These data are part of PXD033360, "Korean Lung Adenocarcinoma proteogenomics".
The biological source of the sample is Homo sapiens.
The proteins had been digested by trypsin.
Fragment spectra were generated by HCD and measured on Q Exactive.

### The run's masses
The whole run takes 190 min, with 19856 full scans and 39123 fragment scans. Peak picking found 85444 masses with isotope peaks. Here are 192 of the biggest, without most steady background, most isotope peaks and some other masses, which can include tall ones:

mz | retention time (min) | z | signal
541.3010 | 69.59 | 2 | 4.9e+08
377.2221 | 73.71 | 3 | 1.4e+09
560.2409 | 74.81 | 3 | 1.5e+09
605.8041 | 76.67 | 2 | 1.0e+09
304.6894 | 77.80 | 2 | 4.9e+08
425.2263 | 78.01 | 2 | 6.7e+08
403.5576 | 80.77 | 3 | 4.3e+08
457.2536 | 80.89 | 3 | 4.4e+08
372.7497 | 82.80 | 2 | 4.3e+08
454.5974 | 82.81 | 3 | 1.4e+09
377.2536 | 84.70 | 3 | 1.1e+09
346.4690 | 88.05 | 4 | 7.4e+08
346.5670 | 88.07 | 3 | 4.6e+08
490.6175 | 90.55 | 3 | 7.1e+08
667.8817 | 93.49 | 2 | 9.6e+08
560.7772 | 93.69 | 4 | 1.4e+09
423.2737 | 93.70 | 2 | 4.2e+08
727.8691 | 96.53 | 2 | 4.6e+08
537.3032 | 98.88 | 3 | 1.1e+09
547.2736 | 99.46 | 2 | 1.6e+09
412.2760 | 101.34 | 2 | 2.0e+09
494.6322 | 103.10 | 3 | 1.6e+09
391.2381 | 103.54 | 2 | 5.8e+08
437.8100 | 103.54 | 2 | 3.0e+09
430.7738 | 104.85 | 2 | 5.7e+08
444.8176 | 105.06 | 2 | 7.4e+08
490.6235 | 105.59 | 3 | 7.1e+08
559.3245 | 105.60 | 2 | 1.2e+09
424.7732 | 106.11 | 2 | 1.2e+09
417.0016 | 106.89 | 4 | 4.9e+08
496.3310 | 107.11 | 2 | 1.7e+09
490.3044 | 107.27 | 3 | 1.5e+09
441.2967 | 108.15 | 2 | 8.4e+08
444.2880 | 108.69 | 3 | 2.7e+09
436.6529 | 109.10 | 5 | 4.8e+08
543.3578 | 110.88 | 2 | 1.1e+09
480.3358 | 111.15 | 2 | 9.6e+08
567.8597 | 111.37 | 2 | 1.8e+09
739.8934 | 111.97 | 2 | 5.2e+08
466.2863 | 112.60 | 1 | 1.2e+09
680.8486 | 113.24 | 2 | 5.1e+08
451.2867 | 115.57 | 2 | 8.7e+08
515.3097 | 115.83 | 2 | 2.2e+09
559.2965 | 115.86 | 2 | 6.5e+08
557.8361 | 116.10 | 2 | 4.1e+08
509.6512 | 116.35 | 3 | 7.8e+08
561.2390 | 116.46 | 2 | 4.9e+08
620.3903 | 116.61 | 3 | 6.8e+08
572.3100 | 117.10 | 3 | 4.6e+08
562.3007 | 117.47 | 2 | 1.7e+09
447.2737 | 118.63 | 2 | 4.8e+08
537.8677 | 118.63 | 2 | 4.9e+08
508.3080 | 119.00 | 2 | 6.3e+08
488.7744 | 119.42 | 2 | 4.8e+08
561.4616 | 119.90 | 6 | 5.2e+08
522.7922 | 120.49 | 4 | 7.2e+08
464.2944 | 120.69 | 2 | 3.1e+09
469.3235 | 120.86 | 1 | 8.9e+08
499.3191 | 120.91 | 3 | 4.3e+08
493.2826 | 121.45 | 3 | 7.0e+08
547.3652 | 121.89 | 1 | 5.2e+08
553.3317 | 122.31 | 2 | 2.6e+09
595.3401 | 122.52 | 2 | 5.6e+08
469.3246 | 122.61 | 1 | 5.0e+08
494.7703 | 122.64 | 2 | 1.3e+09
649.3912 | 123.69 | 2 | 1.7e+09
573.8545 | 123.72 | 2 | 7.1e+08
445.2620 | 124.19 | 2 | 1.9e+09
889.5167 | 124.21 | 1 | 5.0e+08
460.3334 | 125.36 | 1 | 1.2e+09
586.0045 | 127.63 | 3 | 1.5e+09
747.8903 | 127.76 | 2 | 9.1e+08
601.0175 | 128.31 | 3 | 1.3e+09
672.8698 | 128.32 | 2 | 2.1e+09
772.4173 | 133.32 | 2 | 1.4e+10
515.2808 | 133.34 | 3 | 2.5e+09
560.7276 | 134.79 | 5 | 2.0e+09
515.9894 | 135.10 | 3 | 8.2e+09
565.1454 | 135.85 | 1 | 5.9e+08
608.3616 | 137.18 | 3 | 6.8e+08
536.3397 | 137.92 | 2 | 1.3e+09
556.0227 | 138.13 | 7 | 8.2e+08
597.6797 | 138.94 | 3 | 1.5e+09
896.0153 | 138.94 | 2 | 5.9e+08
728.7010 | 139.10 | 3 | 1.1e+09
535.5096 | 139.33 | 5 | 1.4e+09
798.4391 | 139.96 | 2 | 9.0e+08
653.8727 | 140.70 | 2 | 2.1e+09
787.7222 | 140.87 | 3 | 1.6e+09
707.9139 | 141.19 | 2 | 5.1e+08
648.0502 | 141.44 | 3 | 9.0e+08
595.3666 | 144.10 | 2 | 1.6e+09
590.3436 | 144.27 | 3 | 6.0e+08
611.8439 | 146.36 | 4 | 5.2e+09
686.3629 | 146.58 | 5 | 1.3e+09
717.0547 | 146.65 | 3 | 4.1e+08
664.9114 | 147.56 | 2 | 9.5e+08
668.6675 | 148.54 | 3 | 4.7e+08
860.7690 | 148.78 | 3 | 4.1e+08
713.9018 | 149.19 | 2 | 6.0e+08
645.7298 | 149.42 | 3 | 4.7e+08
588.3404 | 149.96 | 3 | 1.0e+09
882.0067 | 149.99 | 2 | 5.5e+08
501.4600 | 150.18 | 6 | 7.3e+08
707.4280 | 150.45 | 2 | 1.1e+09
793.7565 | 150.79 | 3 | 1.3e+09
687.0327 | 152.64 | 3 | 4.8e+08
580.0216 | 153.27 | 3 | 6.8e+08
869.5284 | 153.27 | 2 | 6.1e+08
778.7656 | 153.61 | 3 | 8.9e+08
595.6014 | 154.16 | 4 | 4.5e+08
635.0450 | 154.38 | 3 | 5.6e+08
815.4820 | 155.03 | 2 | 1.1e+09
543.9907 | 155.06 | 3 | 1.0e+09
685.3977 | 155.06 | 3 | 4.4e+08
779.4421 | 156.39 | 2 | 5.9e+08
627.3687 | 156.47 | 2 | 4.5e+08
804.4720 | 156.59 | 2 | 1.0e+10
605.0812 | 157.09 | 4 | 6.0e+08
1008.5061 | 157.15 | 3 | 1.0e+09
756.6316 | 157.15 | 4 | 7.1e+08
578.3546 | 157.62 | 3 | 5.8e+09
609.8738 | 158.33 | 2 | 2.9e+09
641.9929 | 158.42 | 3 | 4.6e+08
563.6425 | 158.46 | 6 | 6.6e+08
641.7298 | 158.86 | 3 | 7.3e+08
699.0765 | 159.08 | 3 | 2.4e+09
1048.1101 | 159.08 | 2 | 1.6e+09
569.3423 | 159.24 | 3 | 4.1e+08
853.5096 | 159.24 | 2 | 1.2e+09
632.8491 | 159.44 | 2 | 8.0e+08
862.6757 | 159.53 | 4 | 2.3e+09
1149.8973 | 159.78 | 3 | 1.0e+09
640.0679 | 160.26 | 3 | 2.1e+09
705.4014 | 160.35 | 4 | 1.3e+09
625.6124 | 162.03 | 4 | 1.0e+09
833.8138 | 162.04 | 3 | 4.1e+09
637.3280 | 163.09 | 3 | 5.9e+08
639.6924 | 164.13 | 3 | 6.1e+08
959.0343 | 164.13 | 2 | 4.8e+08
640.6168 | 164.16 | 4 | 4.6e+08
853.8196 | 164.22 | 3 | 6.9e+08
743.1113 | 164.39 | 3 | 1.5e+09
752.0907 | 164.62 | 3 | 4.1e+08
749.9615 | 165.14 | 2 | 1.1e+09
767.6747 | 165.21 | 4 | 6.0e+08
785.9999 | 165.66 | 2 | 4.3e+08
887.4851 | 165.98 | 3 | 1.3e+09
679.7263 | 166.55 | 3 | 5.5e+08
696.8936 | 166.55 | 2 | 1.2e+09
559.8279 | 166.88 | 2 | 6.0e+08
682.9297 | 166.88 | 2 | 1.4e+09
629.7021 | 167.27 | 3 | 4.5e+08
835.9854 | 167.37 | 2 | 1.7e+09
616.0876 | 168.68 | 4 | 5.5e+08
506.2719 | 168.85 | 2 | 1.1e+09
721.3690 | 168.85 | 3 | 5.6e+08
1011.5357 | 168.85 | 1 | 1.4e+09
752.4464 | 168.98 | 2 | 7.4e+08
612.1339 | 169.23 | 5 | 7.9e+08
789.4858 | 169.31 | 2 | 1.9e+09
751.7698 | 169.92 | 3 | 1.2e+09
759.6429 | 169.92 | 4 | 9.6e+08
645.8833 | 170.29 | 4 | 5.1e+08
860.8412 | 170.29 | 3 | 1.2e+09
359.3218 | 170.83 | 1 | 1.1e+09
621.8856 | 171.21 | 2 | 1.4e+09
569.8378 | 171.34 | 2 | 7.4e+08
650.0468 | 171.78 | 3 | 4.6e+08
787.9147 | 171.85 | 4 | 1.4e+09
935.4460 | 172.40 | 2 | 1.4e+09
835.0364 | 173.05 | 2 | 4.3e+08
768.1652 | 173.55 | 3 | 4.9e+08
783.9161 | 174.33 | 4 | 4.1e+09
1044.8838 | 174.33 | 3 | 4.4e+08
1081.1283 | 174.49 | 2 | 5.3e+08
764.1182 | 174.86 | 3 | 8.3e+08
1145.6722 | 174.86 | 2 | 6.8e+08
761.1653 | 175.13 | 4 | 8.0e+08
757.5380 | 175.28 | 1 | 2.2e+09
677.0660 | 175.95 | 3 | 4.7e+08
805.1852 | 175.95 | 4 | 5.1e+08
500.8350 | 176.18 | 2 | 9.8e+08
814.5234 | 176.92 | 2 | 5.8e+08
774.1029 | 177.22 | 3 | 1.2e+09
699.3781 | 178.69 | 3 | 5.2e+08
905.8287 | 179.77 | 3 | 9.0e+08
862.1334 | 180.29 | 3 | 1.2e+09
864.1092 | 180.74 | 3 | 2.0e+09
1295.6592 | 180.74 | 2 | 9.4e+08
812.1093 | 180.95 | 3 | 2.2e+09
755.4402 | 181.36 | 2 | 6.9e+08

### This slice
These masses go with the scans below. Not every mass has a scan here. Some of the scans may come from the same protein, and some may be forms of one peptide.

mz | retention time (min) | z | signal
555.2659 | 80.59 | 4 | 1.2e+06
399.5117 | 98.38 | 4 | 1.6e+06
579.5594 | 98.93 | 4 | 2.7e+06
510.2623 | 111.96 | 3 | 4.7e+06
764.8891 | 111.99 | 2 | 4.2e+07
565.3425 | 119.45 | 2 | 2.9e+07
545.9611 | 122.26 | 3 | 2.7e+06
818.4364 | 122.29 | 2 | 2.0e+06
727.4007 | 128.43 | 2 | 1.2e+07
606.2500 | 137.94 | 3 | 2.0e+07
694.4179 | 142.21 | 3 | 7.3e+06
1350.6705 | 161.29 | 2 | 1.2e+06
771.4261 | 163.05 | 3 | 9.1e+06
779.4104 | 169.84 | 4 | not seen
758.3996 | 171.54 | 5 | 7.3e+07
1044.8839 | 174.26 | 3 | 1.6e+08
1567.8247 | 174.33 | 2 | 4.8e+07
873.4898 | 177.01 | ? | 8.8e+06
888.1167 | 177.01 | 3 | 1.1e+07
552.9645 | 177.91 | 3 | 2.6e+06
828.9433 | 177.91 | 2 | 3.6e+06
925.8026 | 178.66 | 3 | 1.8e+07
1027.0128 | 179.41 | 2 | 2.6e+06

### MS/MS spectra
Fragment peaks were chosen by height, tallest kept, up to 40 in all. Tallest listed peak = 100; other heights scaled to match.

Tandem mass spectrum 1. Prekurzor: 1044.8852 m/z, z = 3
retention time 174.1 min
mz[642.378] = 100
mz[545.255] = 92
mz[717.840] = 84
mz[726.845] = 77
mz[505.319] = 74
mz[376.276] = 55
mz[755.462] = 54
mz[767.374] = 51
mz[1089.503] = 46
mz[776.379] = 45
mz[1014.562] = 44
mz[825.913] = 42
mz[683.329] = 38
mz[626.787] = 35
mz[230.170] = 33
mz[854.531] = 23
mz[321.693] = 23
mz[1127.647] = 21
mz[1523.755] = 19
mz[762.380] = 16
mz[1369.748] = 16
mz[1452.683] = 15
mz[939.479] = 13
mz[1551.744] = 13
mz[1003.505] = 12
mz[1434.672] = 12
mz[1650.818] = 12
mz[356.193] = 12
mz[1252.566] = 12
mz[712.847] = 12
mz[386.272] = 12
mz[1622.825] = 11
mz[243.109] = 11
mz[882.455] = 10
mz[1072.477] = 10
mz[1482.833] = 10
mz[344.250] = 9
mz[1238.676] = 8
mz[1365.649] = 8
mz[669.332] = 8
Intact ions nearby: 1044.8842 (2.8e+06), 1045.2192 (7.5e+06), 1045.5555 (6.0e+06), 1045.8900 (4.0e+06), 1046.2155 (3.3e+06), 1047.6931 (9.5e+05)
Putative IDs:
1. (tmt)-RMPC(cam)AEDYLSVVLNQLC(cam)VLHEK(tmt) (prob. 99%)
Source protein: Albumin (ALB, P02768)
What each peak is:
230.170	whole tag
243.109	int NQ
321.693	y3^2
356.193	int LNQ
376.276	y1
386.272	b1
505.319	y2
545.255	b7^2
626.787	b8^2
642.378	y3
683.329	b9^2
717.840	b10-H2O^2
726.845	b10^2
755.462	y4
767.374	b11-H2O^2
776.379	b11^2
825.913	b12^2
854.531	y5
882.455	b13^2
939.479	b14^2
1003.505	b15^2
1014.562	y6
1072.477	b7-NH3
1089.503	b7
1127.647	y7
1238.676	y8-NH3
1252.566	b8
1365.649	b9
1369.748	y9
1434.672	b10-H2O
1452.683	b10
1482.833	y10
1523.755	a11
1551.744	b11
1622.825	a12
1650.818	b12

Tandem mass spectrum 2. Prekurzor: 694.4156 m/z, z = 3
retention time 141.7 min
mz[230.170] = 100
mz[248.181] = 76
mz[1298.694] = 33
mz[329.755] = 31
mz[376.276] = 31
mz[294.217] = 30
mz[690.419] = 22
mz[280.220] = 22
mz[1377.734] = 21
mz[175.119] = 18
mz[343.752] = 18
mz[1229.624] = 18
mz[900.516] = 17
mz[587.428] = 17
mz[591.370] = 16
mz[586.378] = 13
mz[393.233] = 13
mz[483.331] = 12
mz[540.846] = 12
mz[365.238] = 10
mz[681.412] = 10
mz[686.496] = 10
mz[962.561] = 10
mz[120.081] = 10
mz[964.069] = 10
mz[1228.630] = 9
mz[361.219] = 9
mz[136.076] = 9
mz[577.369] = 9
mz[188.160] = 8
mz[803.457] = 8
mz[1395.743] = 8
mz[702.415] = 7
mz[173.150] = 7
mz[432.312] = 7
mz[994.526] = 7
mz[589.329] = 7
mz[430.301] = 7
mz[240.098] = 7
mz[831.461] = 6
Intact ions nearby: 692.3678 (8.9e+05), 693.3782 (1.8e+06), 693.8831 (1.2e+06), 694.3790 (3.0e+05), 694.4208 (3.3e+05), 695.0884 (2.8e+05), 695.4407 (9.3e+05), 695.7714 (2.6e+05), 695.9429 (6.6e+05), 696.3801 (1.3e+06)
Putative IDs:
1. (tmt)-K(tmt)VPQ(-nh3)VSTPTLVEVSR (prob. 70%)
Source protein: Albumin (ALB, P02768), if the peptide is right
What each peak is:
175.119	y1
230.170	whole tag
294.217	b1^2
343.752	b2^2
361.219	y3
393.233	y7-H2O^2
540.846	b6^2
587.428	b1
589.329	y5
591.370	b7^2
681.412	b9-H2O^2
686.496	b2
690.419	b9^2
702.415	y6
803.457	y7
900.516	y8
1298.694	y12
1377.734	y13-H2O
1395.743	y13

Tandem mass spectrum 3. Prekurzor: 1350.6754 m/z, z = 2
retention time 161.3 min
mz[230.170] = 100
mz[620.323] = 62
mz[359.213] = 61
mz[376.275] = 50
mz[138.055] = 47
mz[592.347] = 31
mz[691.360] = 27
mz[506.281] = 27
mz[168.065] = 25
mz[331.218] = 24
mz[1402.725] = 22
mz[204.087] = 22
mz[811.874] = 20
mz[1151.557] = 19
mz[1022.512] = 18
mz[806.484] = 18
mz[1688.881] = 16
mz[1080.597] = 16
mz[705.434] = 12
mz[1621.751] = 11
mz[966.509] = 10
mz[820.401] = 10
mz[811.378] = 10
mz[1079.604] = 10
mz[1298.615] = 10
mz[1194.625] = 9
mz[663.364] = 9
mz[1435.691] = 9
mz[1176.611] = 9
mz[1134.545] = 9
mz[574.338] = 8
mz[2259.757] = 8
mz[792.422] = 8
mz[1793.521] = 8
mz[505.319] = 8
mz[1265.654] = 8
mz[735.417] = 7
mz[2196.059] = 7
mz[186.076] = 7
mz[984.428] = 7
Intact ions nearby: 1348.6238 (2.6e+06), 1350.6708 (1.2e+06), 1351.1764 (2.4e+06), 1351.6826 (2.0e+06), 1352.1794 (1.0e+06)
Putative IDs:
1. (tmt)-EFNAETFT(-h2o)FHADIC(cam)TLSEK(tmt) (prob. 40%)
2. (tmt)-EFNAET(-h2o)FTFHADIC(cam)TLSEK(tmt) (prob. 40%)
Source protein: Albumin (ALB, P02768)
What each peak is (top candidate):
230.170	whole tag
331.218	a1
359.213	b1
376.275	y1
505.319	y2
506.281	b2
574.338	y3-H2O
592.347	y3
620.323	b3
663.364	a4
691.360	b4
705.434	y4
806.484	y5
811.378	b12^2
811.874	b12^2 M+1
820.401	b5
966.509	y6
1079.604	y7
1134.545	b8-NH3
1151.557	b8
1176.611	y8-H2O
1194.625	y8
1265.654	y9
1298.615	b9
1402.725	y10
1435.691	b10
1621.751	b12

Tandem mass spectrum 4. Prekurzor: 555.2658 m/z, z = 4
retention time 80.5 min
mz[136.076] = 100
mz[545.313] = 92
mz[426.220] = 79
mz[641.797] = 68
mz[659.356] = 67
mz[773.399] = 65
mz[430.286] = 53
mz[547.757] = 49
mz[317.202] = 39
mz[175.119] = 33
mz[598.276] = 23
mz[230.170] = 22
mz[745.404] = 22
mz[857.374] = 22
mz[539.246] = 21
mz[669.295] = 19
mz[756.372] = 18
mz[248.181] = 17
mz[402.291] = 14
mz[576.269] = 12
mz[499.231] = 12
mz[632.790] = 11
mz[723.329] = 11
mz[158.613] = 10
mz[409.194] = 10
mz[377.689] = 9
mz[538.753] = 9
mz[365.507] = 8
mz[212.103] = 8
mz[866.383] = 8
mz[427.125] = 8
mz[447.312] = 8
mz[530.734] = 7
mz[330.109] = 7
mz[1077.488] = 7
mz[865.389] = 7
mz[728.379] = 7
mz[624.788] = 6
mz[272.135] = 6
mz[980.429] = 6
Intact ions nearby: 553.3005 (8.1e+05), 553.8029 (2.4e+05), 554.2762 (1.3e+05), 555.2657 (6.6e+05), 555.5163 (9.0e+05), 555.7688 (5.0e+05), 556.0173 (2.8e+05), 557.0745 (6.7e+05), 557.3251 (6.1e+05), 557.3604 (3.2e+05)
Putative IDs:
1. (tmt)-SLDNNYSTPNERGDHNR (prob. 99%)
Source protein: Catenin delta-1 (CTNND1, O60716)
What each peak is:
136.076	Y immonium
175.119	y1
212.103	int PN
230.170	whole tag
272.135	y2-NH3
317.202	b1
365.507	y9^3
377.689	y6^2
402.291	a2
409.194	y3-NH3
426.220	y3
430.286	b2
499.231	y8^2
538.753	y9-H2O^2
539.246	y9-NH3^2
545.313	b3
547.757	y9^2
632.790	y11-H2O^2
641.797	y11^2
659.356	b4
669.295	int PNERGD
723.329	y12^2
745.404	a5
756.372	b5-NH3
773.399	b5
866.383	y7-NH3
980.429	y8-NH3
1077.488	y9-NH3

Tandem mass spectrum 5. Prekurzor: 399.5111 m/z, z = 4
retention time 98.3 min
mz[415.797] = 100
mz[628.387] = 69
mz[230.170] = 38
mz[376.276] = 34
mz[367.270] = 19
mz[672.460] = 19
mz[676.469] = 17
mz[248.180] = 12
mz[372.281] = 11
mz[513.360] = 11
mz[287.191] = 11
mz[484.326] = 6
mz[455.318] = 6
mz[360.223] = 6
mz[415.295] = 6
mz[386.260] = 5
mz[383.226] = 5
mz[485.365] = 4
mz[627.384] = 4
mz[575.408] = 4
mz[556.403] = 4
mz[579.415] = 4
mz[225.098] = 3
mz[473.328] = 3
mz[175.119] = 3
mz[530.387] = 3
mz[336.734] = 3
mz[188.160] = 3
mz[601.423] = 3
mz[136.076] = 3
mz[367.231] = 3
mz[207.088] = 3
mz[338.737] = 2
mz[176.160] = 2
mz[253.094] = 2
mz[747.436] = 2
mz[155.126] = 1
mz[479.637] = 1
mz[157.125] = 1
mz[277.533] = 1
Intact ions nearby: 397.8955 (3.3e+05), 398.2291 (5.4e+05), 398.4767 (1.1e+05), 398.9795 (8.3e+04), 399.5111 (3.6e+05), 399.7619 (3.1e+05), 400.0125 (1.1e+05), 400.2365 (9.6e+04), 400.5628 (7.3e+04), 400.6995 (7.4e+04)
Putative IDs:
1. (tmt)-GLLDHPK(tmt)K(tmt) (prob. 99%)
Source protein: Catenin delta-1 (CTNND1, O60716)
What each peak is:
225.098	int DH-CO
230.170	whole tag
253.094	int DH
277.533	y3^3
287.191	b1
367.270	y2^2
372.281	a2
376.276	y1
383.226	b5^2
415.797	y3^2
455.318	int PK(tmt)
484.326	y4^2
485.365	a3
513.360	b3
628.387	b4
747.436	b5-H2O

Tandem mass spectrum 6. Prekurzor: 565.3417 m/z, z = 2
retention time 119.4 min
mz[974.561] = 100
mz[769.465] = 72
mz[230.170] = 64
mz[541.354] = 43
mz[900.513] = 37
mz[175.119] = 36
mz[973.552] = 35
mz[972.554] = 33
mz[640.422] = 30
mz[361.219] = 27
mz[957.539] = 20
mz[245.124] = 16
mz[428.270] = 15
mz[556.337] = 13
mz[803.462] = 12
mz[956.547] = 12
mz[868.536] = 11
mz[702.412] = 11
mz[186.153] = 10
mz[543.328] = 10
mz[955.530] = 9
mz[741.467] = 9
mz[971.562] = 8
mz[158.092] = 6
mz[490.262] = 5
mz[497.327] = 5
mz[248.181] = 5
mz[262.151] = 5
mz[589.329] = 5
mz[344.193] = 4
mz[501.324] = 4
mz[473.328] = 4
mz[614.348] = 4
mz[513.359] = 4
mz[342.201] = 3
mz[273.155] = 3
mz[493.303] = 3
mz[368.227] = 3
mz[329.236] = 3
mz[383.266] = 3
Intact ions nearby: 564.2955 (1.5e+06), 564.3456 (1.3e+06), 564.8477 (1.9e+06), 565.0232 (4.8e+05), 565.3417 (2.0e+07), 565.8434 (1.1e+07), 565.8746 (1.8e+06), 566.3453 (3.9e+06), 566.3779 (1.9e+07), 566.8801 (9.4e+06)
Putative IDs:
1. (tmt)-PTLVEVSR (prob. 99%)
Source protein: Albumin (ALB, P02768)
What each peak is:
158.092	y1-NH3
175.119	y1
230.170	whole tag
245.124	y2-NH3
262.151	y2
342.201	int LVE
344.193	y3-NH3
361.219	y3
428.270	b2
490.262	y4
513.359	a3
541.354	b3
556.337	precursor-H2O^2
589.329	y5
640.422	b4
702.412	y6
741.467	a5
769.465	b5
803.462	y7
868.536	b6

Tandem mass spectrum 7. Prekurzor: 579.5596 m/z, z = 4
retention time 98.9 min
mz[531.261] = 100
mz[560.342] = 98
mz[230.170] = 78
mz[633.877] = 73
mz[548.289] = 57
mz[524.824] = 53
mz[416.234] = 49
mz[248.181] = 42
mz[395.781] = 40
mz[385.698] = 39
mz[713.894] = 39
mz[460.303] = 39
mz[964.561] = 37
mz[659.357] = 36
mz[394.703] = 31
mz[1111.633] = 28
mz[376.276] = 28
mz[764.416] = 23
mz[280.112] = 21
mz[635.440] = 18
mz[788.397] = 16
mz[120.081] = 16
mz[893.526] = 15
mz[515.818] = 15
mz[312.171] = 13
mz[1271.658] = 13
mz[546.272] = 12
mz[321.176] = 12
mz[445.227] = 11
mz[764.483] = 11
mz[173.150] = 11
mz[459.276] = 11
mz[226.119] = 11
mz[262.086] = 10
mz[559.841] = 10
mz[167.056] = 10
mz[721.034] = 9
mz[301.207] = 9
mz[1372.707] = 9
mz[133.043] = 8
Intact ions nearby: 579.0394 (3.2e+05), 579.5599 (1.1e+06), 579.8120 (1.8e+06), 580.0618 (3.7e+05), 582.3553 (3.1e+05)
Putative IDs:
1. ADDK(tmt)ETC(cam)FAEEGK(tmt)K(tmt) (prob. 99%)
Source protein: Albumin (ALB, P02768)
What each peak is:
120.081	F immonium
133.043	C(cam) immonium
230.170	whole tag
262.086	int TC(cam)
321.176	b4-H2O^2
376.276	y1
385.698	b5-H2O^2
394.703	b5^2
395.781	y3^2
445.227	b6^2
460.303	y4^2
515.818	y5-H2O^2
524.824	y5^2
560.342	y6^2
633.877	y7^2
659.357	b4
713.894	y8^2
764.416	y9^2
788.397	b5

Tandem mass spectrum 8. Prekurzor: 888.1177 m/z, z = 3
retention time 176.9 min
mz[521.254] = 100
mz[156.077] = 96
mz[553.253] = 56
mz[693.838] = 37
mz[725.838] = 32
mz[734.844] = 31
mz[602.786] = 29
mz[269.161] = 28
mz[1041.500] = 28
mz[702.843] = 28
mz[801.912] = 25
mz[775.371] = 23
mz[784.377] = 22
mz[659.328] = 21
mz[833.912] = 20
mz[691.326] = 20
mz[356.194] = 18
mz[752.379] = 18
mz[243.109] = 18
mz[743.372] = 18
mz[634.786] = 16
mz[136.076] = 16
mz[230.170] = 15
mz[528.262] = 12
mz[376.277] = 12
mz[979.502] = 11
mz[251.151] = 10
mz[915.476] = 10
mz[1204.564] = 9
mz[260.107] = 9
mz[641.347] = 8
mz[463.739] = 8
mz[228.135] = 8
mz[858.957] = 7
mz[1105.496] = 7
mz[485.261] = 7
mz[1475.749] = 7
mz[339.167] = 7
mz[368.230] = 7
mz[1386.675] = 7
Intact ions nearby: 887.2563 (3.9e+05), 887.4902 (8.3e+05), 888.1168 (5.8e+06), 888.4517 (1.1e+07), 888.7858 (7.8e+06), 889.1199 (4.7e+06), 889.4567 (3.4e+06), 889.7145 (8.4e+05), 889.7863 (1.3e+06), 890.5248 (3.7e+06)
Putative IDs:
1. (tmt)-RM(ox)PC(cam)AEDYLSVVLNQLC(cam)VLH (prob. 80%)
2. (tmt)-RMP(ox)C(cam)AEDYLSVVLNQLC(cam)VLH (prob. 15%)
Source protein: Albumin (ALB, P02768)
What each peak is (top candidate):
136.076	Y immonium
156.077	y1
228.135	int LN
230.170	whole tag
243.109	int NQ
251.151	y2-H2O
260.107	int C(cam)V
269.161	y2
356.194	int LNQ
368.230	y3
528.262	y4
553.253	b7^2
634.786	b8^2
641.347	y5
691.326	b9^2
725.838	b10-H2O^2
734.844	b10^2
752.379	y6-NH3
775.371	b11-H2O^2
784.377	b11^2
833.912	b12^2
979.502	y8-NH3
1041.500	b7-CH4SO
1105.496	b7
1204.564	b8-CH4SO

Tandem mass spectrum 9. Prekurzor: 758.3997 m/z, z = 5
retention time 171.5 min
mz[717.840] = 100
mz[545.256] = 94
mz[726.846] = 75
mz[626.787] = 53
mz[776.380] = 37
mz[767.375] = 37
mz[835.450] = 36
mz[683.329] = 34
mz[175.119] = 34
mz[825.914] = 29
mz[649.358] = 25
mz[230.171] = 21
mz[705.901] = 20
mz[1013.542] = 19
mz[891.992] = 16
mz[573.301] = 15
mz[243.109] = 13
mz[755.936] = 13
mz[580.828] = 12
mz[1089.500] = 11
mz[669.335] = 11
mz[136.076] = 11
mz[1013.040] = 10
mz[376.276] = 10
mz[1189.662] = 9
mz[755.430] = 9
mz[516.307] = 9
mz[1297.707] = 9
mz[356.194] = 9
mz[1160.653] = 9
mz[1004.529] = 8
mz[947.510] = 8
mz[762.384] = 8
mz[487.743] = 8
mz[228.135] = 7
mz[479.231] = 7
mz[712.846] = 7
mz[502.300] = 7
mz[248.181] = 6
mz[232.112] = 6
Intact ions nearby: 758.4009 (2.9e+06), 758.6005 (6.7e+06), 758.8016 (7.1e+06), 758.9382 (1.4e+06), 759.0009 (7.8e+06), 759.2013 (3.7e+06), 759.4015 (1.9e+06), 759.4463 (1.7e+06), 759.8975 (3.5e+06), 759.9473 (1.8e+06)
Against scan 1, this peptide measures about 655.33 Da heavier. The peaks in common include scan 1's b7, b7^2, b8^2, b9^2, b10^2, b11^2 and b12^2. Shifted by that mass, divided by the ion's charge: that scan's y2 to 1160.653 (y8 here), y3 to 1297.707 (y9 here), y3^2 to 649.358 (y9^2 here).
Putative IDs:
1. (tmt)-RMPC(cam)AEDYLSVVLNQLC(cam)VLHEK(tmt)TPVSDR (prob. 99%)
Source protein: Albumin (ALB, P02768)
What each peak is:
136.076	Y immonium
175.119	y1
228.135	int LN
230.171	whole tag
243.109	int NQ
356.194	int LNQ
479.231	b6-NH3^2
487.743	b6^2
516.307	y7^2
545.256	b7^2
573.301	y5
580.828	y8^2
626.787	b8^2
649.358	y9^2
683.329	b9^2
705.901	y10^2
717.840	b10-H2O^2
726.846	b10^2
755.430	y11^2
755.936	y11^2 M+1
767.375	b11-H2O^2
776.380	b11^2
825.914	b12^2
835.450	y12^2
891.992	y13^2
947.510	y14-NH3^2
1004.529	y15-NH3^2
1013.040	y15^2
1013.542	y15^2 M+1
1089.500	b7
1160.653	y8
1297.707	y9

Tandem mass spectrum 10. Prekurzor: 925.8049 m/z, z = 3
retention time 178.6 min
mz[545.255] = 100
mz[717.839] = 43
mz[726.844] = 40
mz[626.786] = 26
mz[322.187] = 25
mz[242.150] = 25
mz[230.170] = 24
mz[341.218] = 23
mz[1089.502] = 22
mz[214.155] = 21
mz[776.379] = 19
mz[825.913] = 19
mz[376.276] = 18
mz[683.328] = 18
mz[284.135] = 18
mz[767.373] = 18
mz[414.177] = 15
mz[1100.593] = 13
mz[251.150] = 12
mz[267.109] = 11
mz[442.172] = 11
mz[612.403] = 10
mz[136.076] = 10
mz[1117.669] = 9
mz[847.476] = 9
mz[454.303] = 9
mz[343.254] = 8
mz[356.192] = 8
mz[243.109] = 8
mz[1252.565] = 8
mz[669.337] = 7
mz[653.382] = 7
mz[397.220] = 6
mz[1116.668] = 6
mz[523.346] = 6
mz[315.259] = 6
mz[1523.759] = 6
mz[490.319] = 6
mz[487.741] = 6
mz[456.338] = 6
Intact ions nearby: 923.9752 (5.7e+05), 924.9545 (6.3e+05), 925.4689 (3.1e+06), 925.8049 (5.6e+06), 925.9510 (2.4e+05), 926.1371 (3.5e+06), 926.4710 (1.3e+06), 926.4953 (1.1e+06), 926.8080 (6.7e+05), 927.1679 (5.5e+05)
Relative to scan 1, the neutral mass is about 357.24 Da lighter. Shared peaks include scan 1's b7, b7^2, b8, b8^2, b9^2, b10^2, b11^2 and b12^2.
Putative IDs:
1. (tmt)-RMPC(cam)AEDYLSVVLNQLC(cam)VLHE (prob. 85%)
Source protein: Albumin (ALB, P02768)
What each peak is:
136.076	Y immonium
214.155	int QL-CO
230.170	whole tag
242.150	int QL
243.109	int NQ
251.150	int LH
267.109	y2-H2O
356.192	int LNQ
487.741	b6^2
545.255	b7^2
626.786	b8^2
683.328	b9^2
717.839	b10-H2O^2
726.844	b10^2
767.373	b11-H2O^2
776.379	b11^2
825.913	b12^2
1089.502	b7
1252.565	b8

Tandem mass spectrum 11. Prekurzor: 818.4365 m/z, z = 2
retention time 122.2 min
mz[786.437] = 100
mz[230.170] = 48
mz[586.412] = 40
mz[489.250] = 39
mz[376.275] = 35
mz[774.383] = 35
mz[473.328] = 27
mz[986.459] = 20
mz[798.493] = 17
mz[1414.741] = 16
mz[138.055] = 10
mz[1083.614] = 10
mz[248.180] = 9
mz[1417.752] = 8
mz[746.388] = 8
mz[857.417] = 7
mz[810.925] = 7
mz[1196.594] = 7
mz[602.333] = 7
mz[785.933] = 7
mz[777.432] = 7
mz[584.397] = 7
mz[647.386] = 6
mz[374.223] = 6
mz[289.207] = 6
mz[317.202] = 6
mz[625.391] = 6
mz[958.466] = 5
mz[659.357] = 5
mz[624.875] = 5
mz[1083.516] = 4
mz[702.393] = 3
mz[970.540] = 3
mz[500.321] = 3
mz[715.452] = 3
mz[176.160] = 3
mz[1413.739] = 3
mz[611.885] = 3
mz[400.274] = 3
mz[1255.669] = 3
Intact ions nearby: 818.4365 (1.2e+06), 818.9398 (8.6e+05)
Putative IDs:
1. (tmt)-SGDLGDM(ox)EPLK(tmt) (prob. 99%)
Source protein: Catenin delta-1 (CTNND1, O60716)
What each peak is:
230.170	whole tag
289.207	a1
317.202	b1
374.223	b2
376.275	y1
489.250	b3
586.412	y3
602.333	b4
659.357	b5
715.452	y4
746.388	a6
774.383	b6
786.437	precursor-CH4SO^2
798.493	y5-CH4SO
857.417	b7-CH4SO
970.540	y7-CH4SO
986.459	b8-CH4SO
1083.516	b9-CH4SO
1196.594	b10-CH4SO
1255.669	y10-CH4SO

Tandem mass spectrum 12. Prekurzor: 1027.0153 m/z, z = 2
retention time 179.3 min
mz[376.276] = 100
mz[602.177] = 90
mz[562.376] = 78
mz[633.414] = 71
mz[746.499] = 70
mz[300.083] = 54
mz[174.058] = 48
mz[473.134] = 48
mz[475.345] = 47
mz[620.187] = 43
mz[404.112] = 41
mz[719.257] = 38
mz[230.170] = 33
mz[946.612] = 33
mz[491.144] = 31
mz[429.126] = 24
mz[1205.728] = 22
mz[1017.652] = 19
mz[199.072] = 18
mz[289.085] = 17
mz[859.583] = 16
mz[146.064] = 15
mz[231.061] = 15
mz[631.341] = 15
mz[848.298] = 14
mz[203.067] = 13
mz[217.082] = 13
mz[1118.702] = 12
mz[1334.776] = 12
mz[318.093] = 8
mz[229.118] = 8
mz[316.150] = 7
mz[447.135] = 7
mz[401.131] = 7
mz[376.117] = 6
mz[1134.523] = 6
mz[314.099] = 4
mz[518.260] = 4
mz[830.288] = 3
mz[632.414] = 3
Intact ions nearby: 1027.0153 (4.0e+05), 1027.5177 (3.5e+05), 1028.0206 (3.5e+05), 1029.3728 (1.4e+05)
Putative IDs:
1. (ac)-MDDSEVESTASILASVK(tmt) (prob. 99%)
Source protein: Catenin delta-1 (CTNND1, O60716)
What each peak is:
146.064	a1
174.058	b1
199.072	int SE-H2O
203.067	int DS
217.082	int SE
229.118	int EV
230.170	whole tag
231.061	int DD
289.085	b2
300.083	int DDS-H2O
316.150	int SEV
318.093	int DDS
376.117	a3
376.276	y1
404.112	b3
447.135	int DDSE
473.134	b4-H2O
475.345	y2
491.144	b4
562.376	y3
602.177	b5-H2O
620.187	b5
633.414	y4
719.257	b6
746.499	y5
830.288	b7-H2O
848.298	b7
859.583	y6
946.612	y7
1017.652	y8
1118.702	y9
1205.728	y10
1334.776	y11

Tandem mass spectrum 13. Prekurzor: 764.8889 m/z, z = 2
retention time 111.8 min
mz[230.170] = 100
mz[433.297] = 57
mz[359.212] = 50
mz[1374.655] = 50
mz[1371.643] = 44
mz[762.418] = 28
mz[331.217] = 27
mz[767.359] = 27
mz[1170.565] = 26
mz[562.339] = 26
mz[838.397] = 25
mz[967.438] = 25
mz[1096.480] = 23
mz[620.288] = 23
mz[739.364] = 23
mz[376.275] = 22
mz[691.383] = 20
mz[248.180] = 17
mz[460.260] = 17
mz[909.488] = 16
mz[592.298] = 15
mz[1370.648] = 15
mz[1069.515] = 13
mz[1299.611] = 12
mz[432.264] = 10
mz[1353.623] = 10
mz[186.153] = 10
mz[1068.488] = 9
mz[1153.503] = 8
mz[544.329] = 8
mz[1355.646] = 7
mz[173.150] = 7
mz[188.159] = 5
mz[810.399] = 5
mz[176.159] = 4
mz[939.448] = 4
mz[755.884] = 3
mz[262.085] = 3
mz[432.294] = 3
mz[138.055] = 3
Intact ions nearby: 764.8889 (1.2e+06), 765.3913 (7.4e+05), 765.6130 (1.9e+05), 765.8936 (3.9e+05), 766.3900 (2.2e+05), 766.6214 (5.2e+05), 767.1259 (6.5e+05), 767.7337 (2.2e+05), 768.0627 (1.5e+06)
Putative IDs:
1. (tmt)-ETC(cam)FAEEGK(tmt) (prob. 99%)
Source protein: Albumin (ALB, P02768)
What each peak is:
230.170	whole tag
262.085	int TC(cam)
331.217	a1
359.212	b1
376.275	y1
432.264	a2
433.297	y2
460.260	b2
544.329	y3-H2O
562.339	y3
592.298	a3
620.288	b3
691.383	y4
739.364	a4
755.884	precursor-H2O^2
762.418	y5
767.359	b4
810.399	a5
838.397	b5
909.488	y6
939.448	a6
967.438	b6
1068.488	a7
1069.515	y7
1096.480	b7
1153.503	b8
1170.565	y8

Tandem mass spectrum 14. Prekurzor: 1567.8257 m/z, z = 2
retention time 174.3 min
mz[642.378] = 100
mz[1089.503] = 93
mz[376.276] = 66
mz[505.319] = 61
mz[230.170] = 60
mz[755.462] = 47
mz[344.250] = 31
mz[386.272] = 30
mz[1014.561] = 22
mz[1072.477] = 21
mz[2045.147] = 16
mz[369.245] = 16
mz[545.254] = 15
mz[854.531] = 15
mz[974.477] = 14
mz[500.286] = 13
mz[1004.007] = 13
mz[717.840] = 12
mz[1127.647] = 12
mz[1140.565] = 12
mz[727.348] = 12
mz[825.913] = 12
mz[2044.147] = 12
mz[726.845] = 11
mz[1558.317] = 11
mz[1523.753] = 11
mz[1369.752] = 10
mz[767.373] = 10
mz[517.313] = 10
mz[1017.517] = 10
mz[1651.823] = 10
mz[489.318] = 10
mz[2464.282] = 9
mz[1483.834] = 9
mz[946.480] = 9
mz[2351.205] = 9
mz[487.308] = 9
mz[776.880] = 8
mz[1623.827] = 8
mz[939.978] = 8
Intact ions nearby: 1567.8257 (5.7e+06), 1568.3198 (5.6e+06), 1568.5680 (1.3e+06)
Putative IDs:
1. (tmt)-RMPC(cam)AEDYLSVVLNQLC(cam)VLHEK(tmt) picked at isotope +2 (prob. 90%)
Source protein: Albumin (ALB, P02768)
What each peak is:
230.170	whole tag
376.276	y1
386.272	b1
487.308	y2-H2O
489.318	a2
500.286	b2-NH3
505.319	y2
517.313	b2
642.378	y3
755.462	y4
767.373	b11-H2O^2
825.913	b12^2
854.531	y5
946.480	a6
974.477	b6
1014.561	y6
1072.477	b7-NH3
1089.503	b7
1127.647	y7
1369.752	y9
1558.317	precursor-NH3^2
2044.147	y15
2045.147	y15 M+1

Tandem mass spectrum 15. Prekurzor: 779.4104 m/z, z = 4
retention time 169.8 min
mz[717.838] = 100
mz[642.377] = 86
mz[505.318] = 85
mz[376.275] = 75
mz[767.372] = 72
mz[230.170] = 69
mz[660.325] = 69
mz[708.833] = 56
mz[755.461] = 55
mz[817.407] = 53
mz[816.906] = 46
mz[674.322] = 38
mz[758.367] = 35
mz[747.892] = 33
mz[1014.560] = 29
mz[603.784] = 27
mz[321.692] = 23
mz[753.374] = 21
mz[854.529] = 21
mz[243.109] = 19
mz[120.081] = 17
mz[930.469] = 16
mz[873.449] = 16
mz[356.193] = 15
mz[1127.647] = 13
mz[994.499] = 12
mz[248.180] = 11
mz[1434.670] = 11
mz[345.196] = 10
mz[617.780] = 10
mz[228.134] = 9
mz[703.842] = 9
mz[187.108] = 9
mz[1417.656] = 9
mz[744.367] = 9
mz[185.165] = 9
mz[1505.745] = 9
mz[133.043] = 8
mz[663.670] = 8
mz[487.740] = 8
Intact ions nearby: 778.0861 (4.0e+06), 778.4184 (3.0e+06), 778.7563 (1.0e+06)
Relative to scan 1, this peptide measures about 18.02 Da lighter. Recurring here: scan 1's y1, y2, y3, y3^2, y4, y5, y6 and y7. Moved by the same mass, divided by the ion's charge: scan 1's b8^2 to 617.780, b9^2 to 674.322, b10 to 1434.670, b10^2 to 717.838, b11^2 to 767.372.
Putative IDs:
1. (tmt)-RMPC(cam)AED(-h2o)YLSVVLNQLC(cam)VLHEK(tmt) (prob. 85%)
Source protein: Albumin (ALB, P02768)
What each peak is:
133.043	C(cam) immonium
187.108	int SV
228.134	int LN
230.170	whole tag
243.109	int NQ
321.692	y3^2
356.193	int LNQ
376.275	y1
487.740	b6^2
505.318	y2
617.780	b8^2
642.377	y3
674.322	b9^2
708.833	b10-H2O^2
717.838	b10^2
755.461	y4
758.367	b11-H2O^2
767.372	b11^2
816.906	b12^2
817.407	b12^2 M+1
854.529	y5
873.449	b13^2
930.469	b14^2
994.499	b15^2
1014.560	y6
1127.647	y7
1434.670	b10

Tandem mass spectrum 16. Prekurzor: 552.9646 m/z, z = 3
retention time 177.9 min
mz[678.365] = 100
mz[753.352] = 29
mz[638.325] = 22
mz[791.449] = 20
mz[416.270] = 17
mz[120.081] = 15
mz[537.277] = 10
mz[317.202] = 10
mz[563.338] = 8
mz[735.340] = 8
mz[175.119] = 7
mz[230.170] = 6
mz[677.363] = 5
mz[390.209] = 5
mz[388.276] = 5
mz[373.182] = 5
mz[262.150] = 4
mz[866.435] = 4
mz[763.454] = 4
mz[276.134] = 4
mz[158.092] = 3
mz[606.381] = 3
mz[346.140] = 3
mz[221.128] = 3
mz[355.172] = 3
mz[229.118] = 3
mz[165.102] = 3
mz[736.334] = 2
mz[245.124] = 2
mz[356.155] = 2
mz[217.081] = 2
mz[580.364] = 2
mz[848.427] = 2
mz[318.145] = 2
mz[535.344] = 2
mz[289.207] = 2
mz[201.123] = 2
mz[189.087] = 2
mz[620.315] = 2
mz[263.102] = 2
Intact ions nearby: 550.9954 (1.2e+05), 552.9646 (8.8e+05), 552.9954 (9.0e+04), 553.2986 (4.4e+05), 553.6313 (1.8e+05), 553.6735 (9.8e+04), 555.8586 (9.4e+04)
Putative IDs:
1. (tmt)-SVFDLIDTFQSR (prob. 99%)
Source protein: Coiled-coil domain-containing protein 80 (CCDC80, Q76M96)
What each peak is:
120.081	F immonium
158.092	y1-NH3
175.119	y1
189.087	int DT-CO
201.123	int DL-CO
217.081	int DT
229.118	int DL
230.170	whole tag
245.124	y2-NH3
262.150	y2
263.102	int FD
276.134	int FQ
289.207	a1
317.202	b1
373.182	y3-NH3
388.276	a2
390.209	y3
416.270	b2
535.344	a3
537.277	y4
563.338	b3
620.315	y5-H2O
638.325	y5
678.365	b4
735.340	y6-H2O
753.352	y6
763.454	a5
791.449	b5
848.427	y7-H2O
866.435	y7

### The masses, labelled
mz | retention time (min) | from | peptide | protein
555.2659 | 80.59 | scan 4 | (tmt)-SLDNNYSTPNERGDHNR | CTNND1
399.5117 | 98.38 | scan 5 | (tmt)-GLLDHPK(tmt)K(tmt) | CTNND1
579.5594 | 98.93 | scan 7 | ADDK(tmt)ETC(cam)FAEEGK(tmt)K(tmt) | ALB
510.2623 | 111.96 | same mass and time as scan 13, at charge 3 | (tmt)-ETC(cam)FAEEGK(tmt) | ALB
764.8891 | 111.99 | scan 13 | (tmt)-ETC(cam)FAEEGK(tmt) | ALB
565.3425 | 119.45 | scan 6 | (tmt)-PTLVEVSR | ALB
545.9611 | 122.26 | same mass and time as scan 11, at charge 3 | (tmt)-SGDLGDM(ox)EPLK(tmt) | CTNND1
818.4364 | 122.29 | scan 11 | (tmt)-SGDLGDM(ox)EPLK(tmt) | CTNND1
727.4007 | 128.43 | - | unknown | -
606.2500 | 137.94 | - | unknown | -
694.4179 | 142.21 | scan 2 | (tmt)-K(tmt)VPQ(-nh3)VSTPTLVEVSR (uncertain) | ALB, if the peptide is right
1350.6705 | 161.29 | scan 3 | (tmt)-EFNAETFT(-h2o)FHADIC(cam)TLSEK(tmt) (site uncertain) | ALB
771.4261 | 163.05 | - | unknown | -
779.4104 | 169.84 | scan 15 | (tmt)-RMPC(cam)AED(-h2o)YLSVVLNQLC(cam)VLHEK(tmt) | ALB
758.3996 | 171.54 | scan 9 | (tmt)-RMPC(cam)AEDYLSVVLNQLC(cam)VLHEK(tmt)TPVSDR | ALB
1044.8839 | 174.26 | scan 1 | (tmt)-RMPC(cam)AEDYLSVVLNQLC(cam)VLHEK(tmt) | ALB
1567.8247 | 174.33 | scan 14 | (tmt)-RMPC(cam)AEDYLSVVLNQLC(cam)VLHEK(tmt) picked at isotope +2 | ALB
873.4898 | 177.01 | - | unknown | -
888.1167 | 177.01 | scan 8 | (tmt)-RM(ox)PC(cam)AEDYLSVVLNQLC(cam)VLH (site uncertain) | ALB
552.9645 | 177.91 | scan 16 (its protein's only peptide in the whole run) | (tmt)-SVFDLIDTFQSR | CCDC80 (rests on one peptide)
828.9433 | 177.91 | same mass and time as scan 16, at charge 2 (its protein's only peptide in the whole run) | (tmt)-SVFDLIDTFQSR | CCDC80 (rests on one peptide)
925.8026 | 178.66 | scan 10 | (tmt)-RMPC(cam)AEDYLSVVLNQLC(cam)VLHE | ALB
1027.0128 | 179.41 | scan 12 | (ac)-MDDSEVESTASILASVK(tmt) | CTNND1

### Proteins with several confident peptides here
- Scans 1, 3, 6, 7, 8, 9, 10, 13, 14 and 15: 8 peptides of Albumin (ALB, P02768). These scans cover residues 445-452, 469-496, 525-543 and 585-598 of its 609 residues. Scan 2 may belong here too.
- Scans 4, 5, 11 and 12: 4 peptides of Catenin delta-1 (CTNND1, O60716). These scans cover residues 1-17, 415-422, 899-915 and 920-930 of its 968 residues.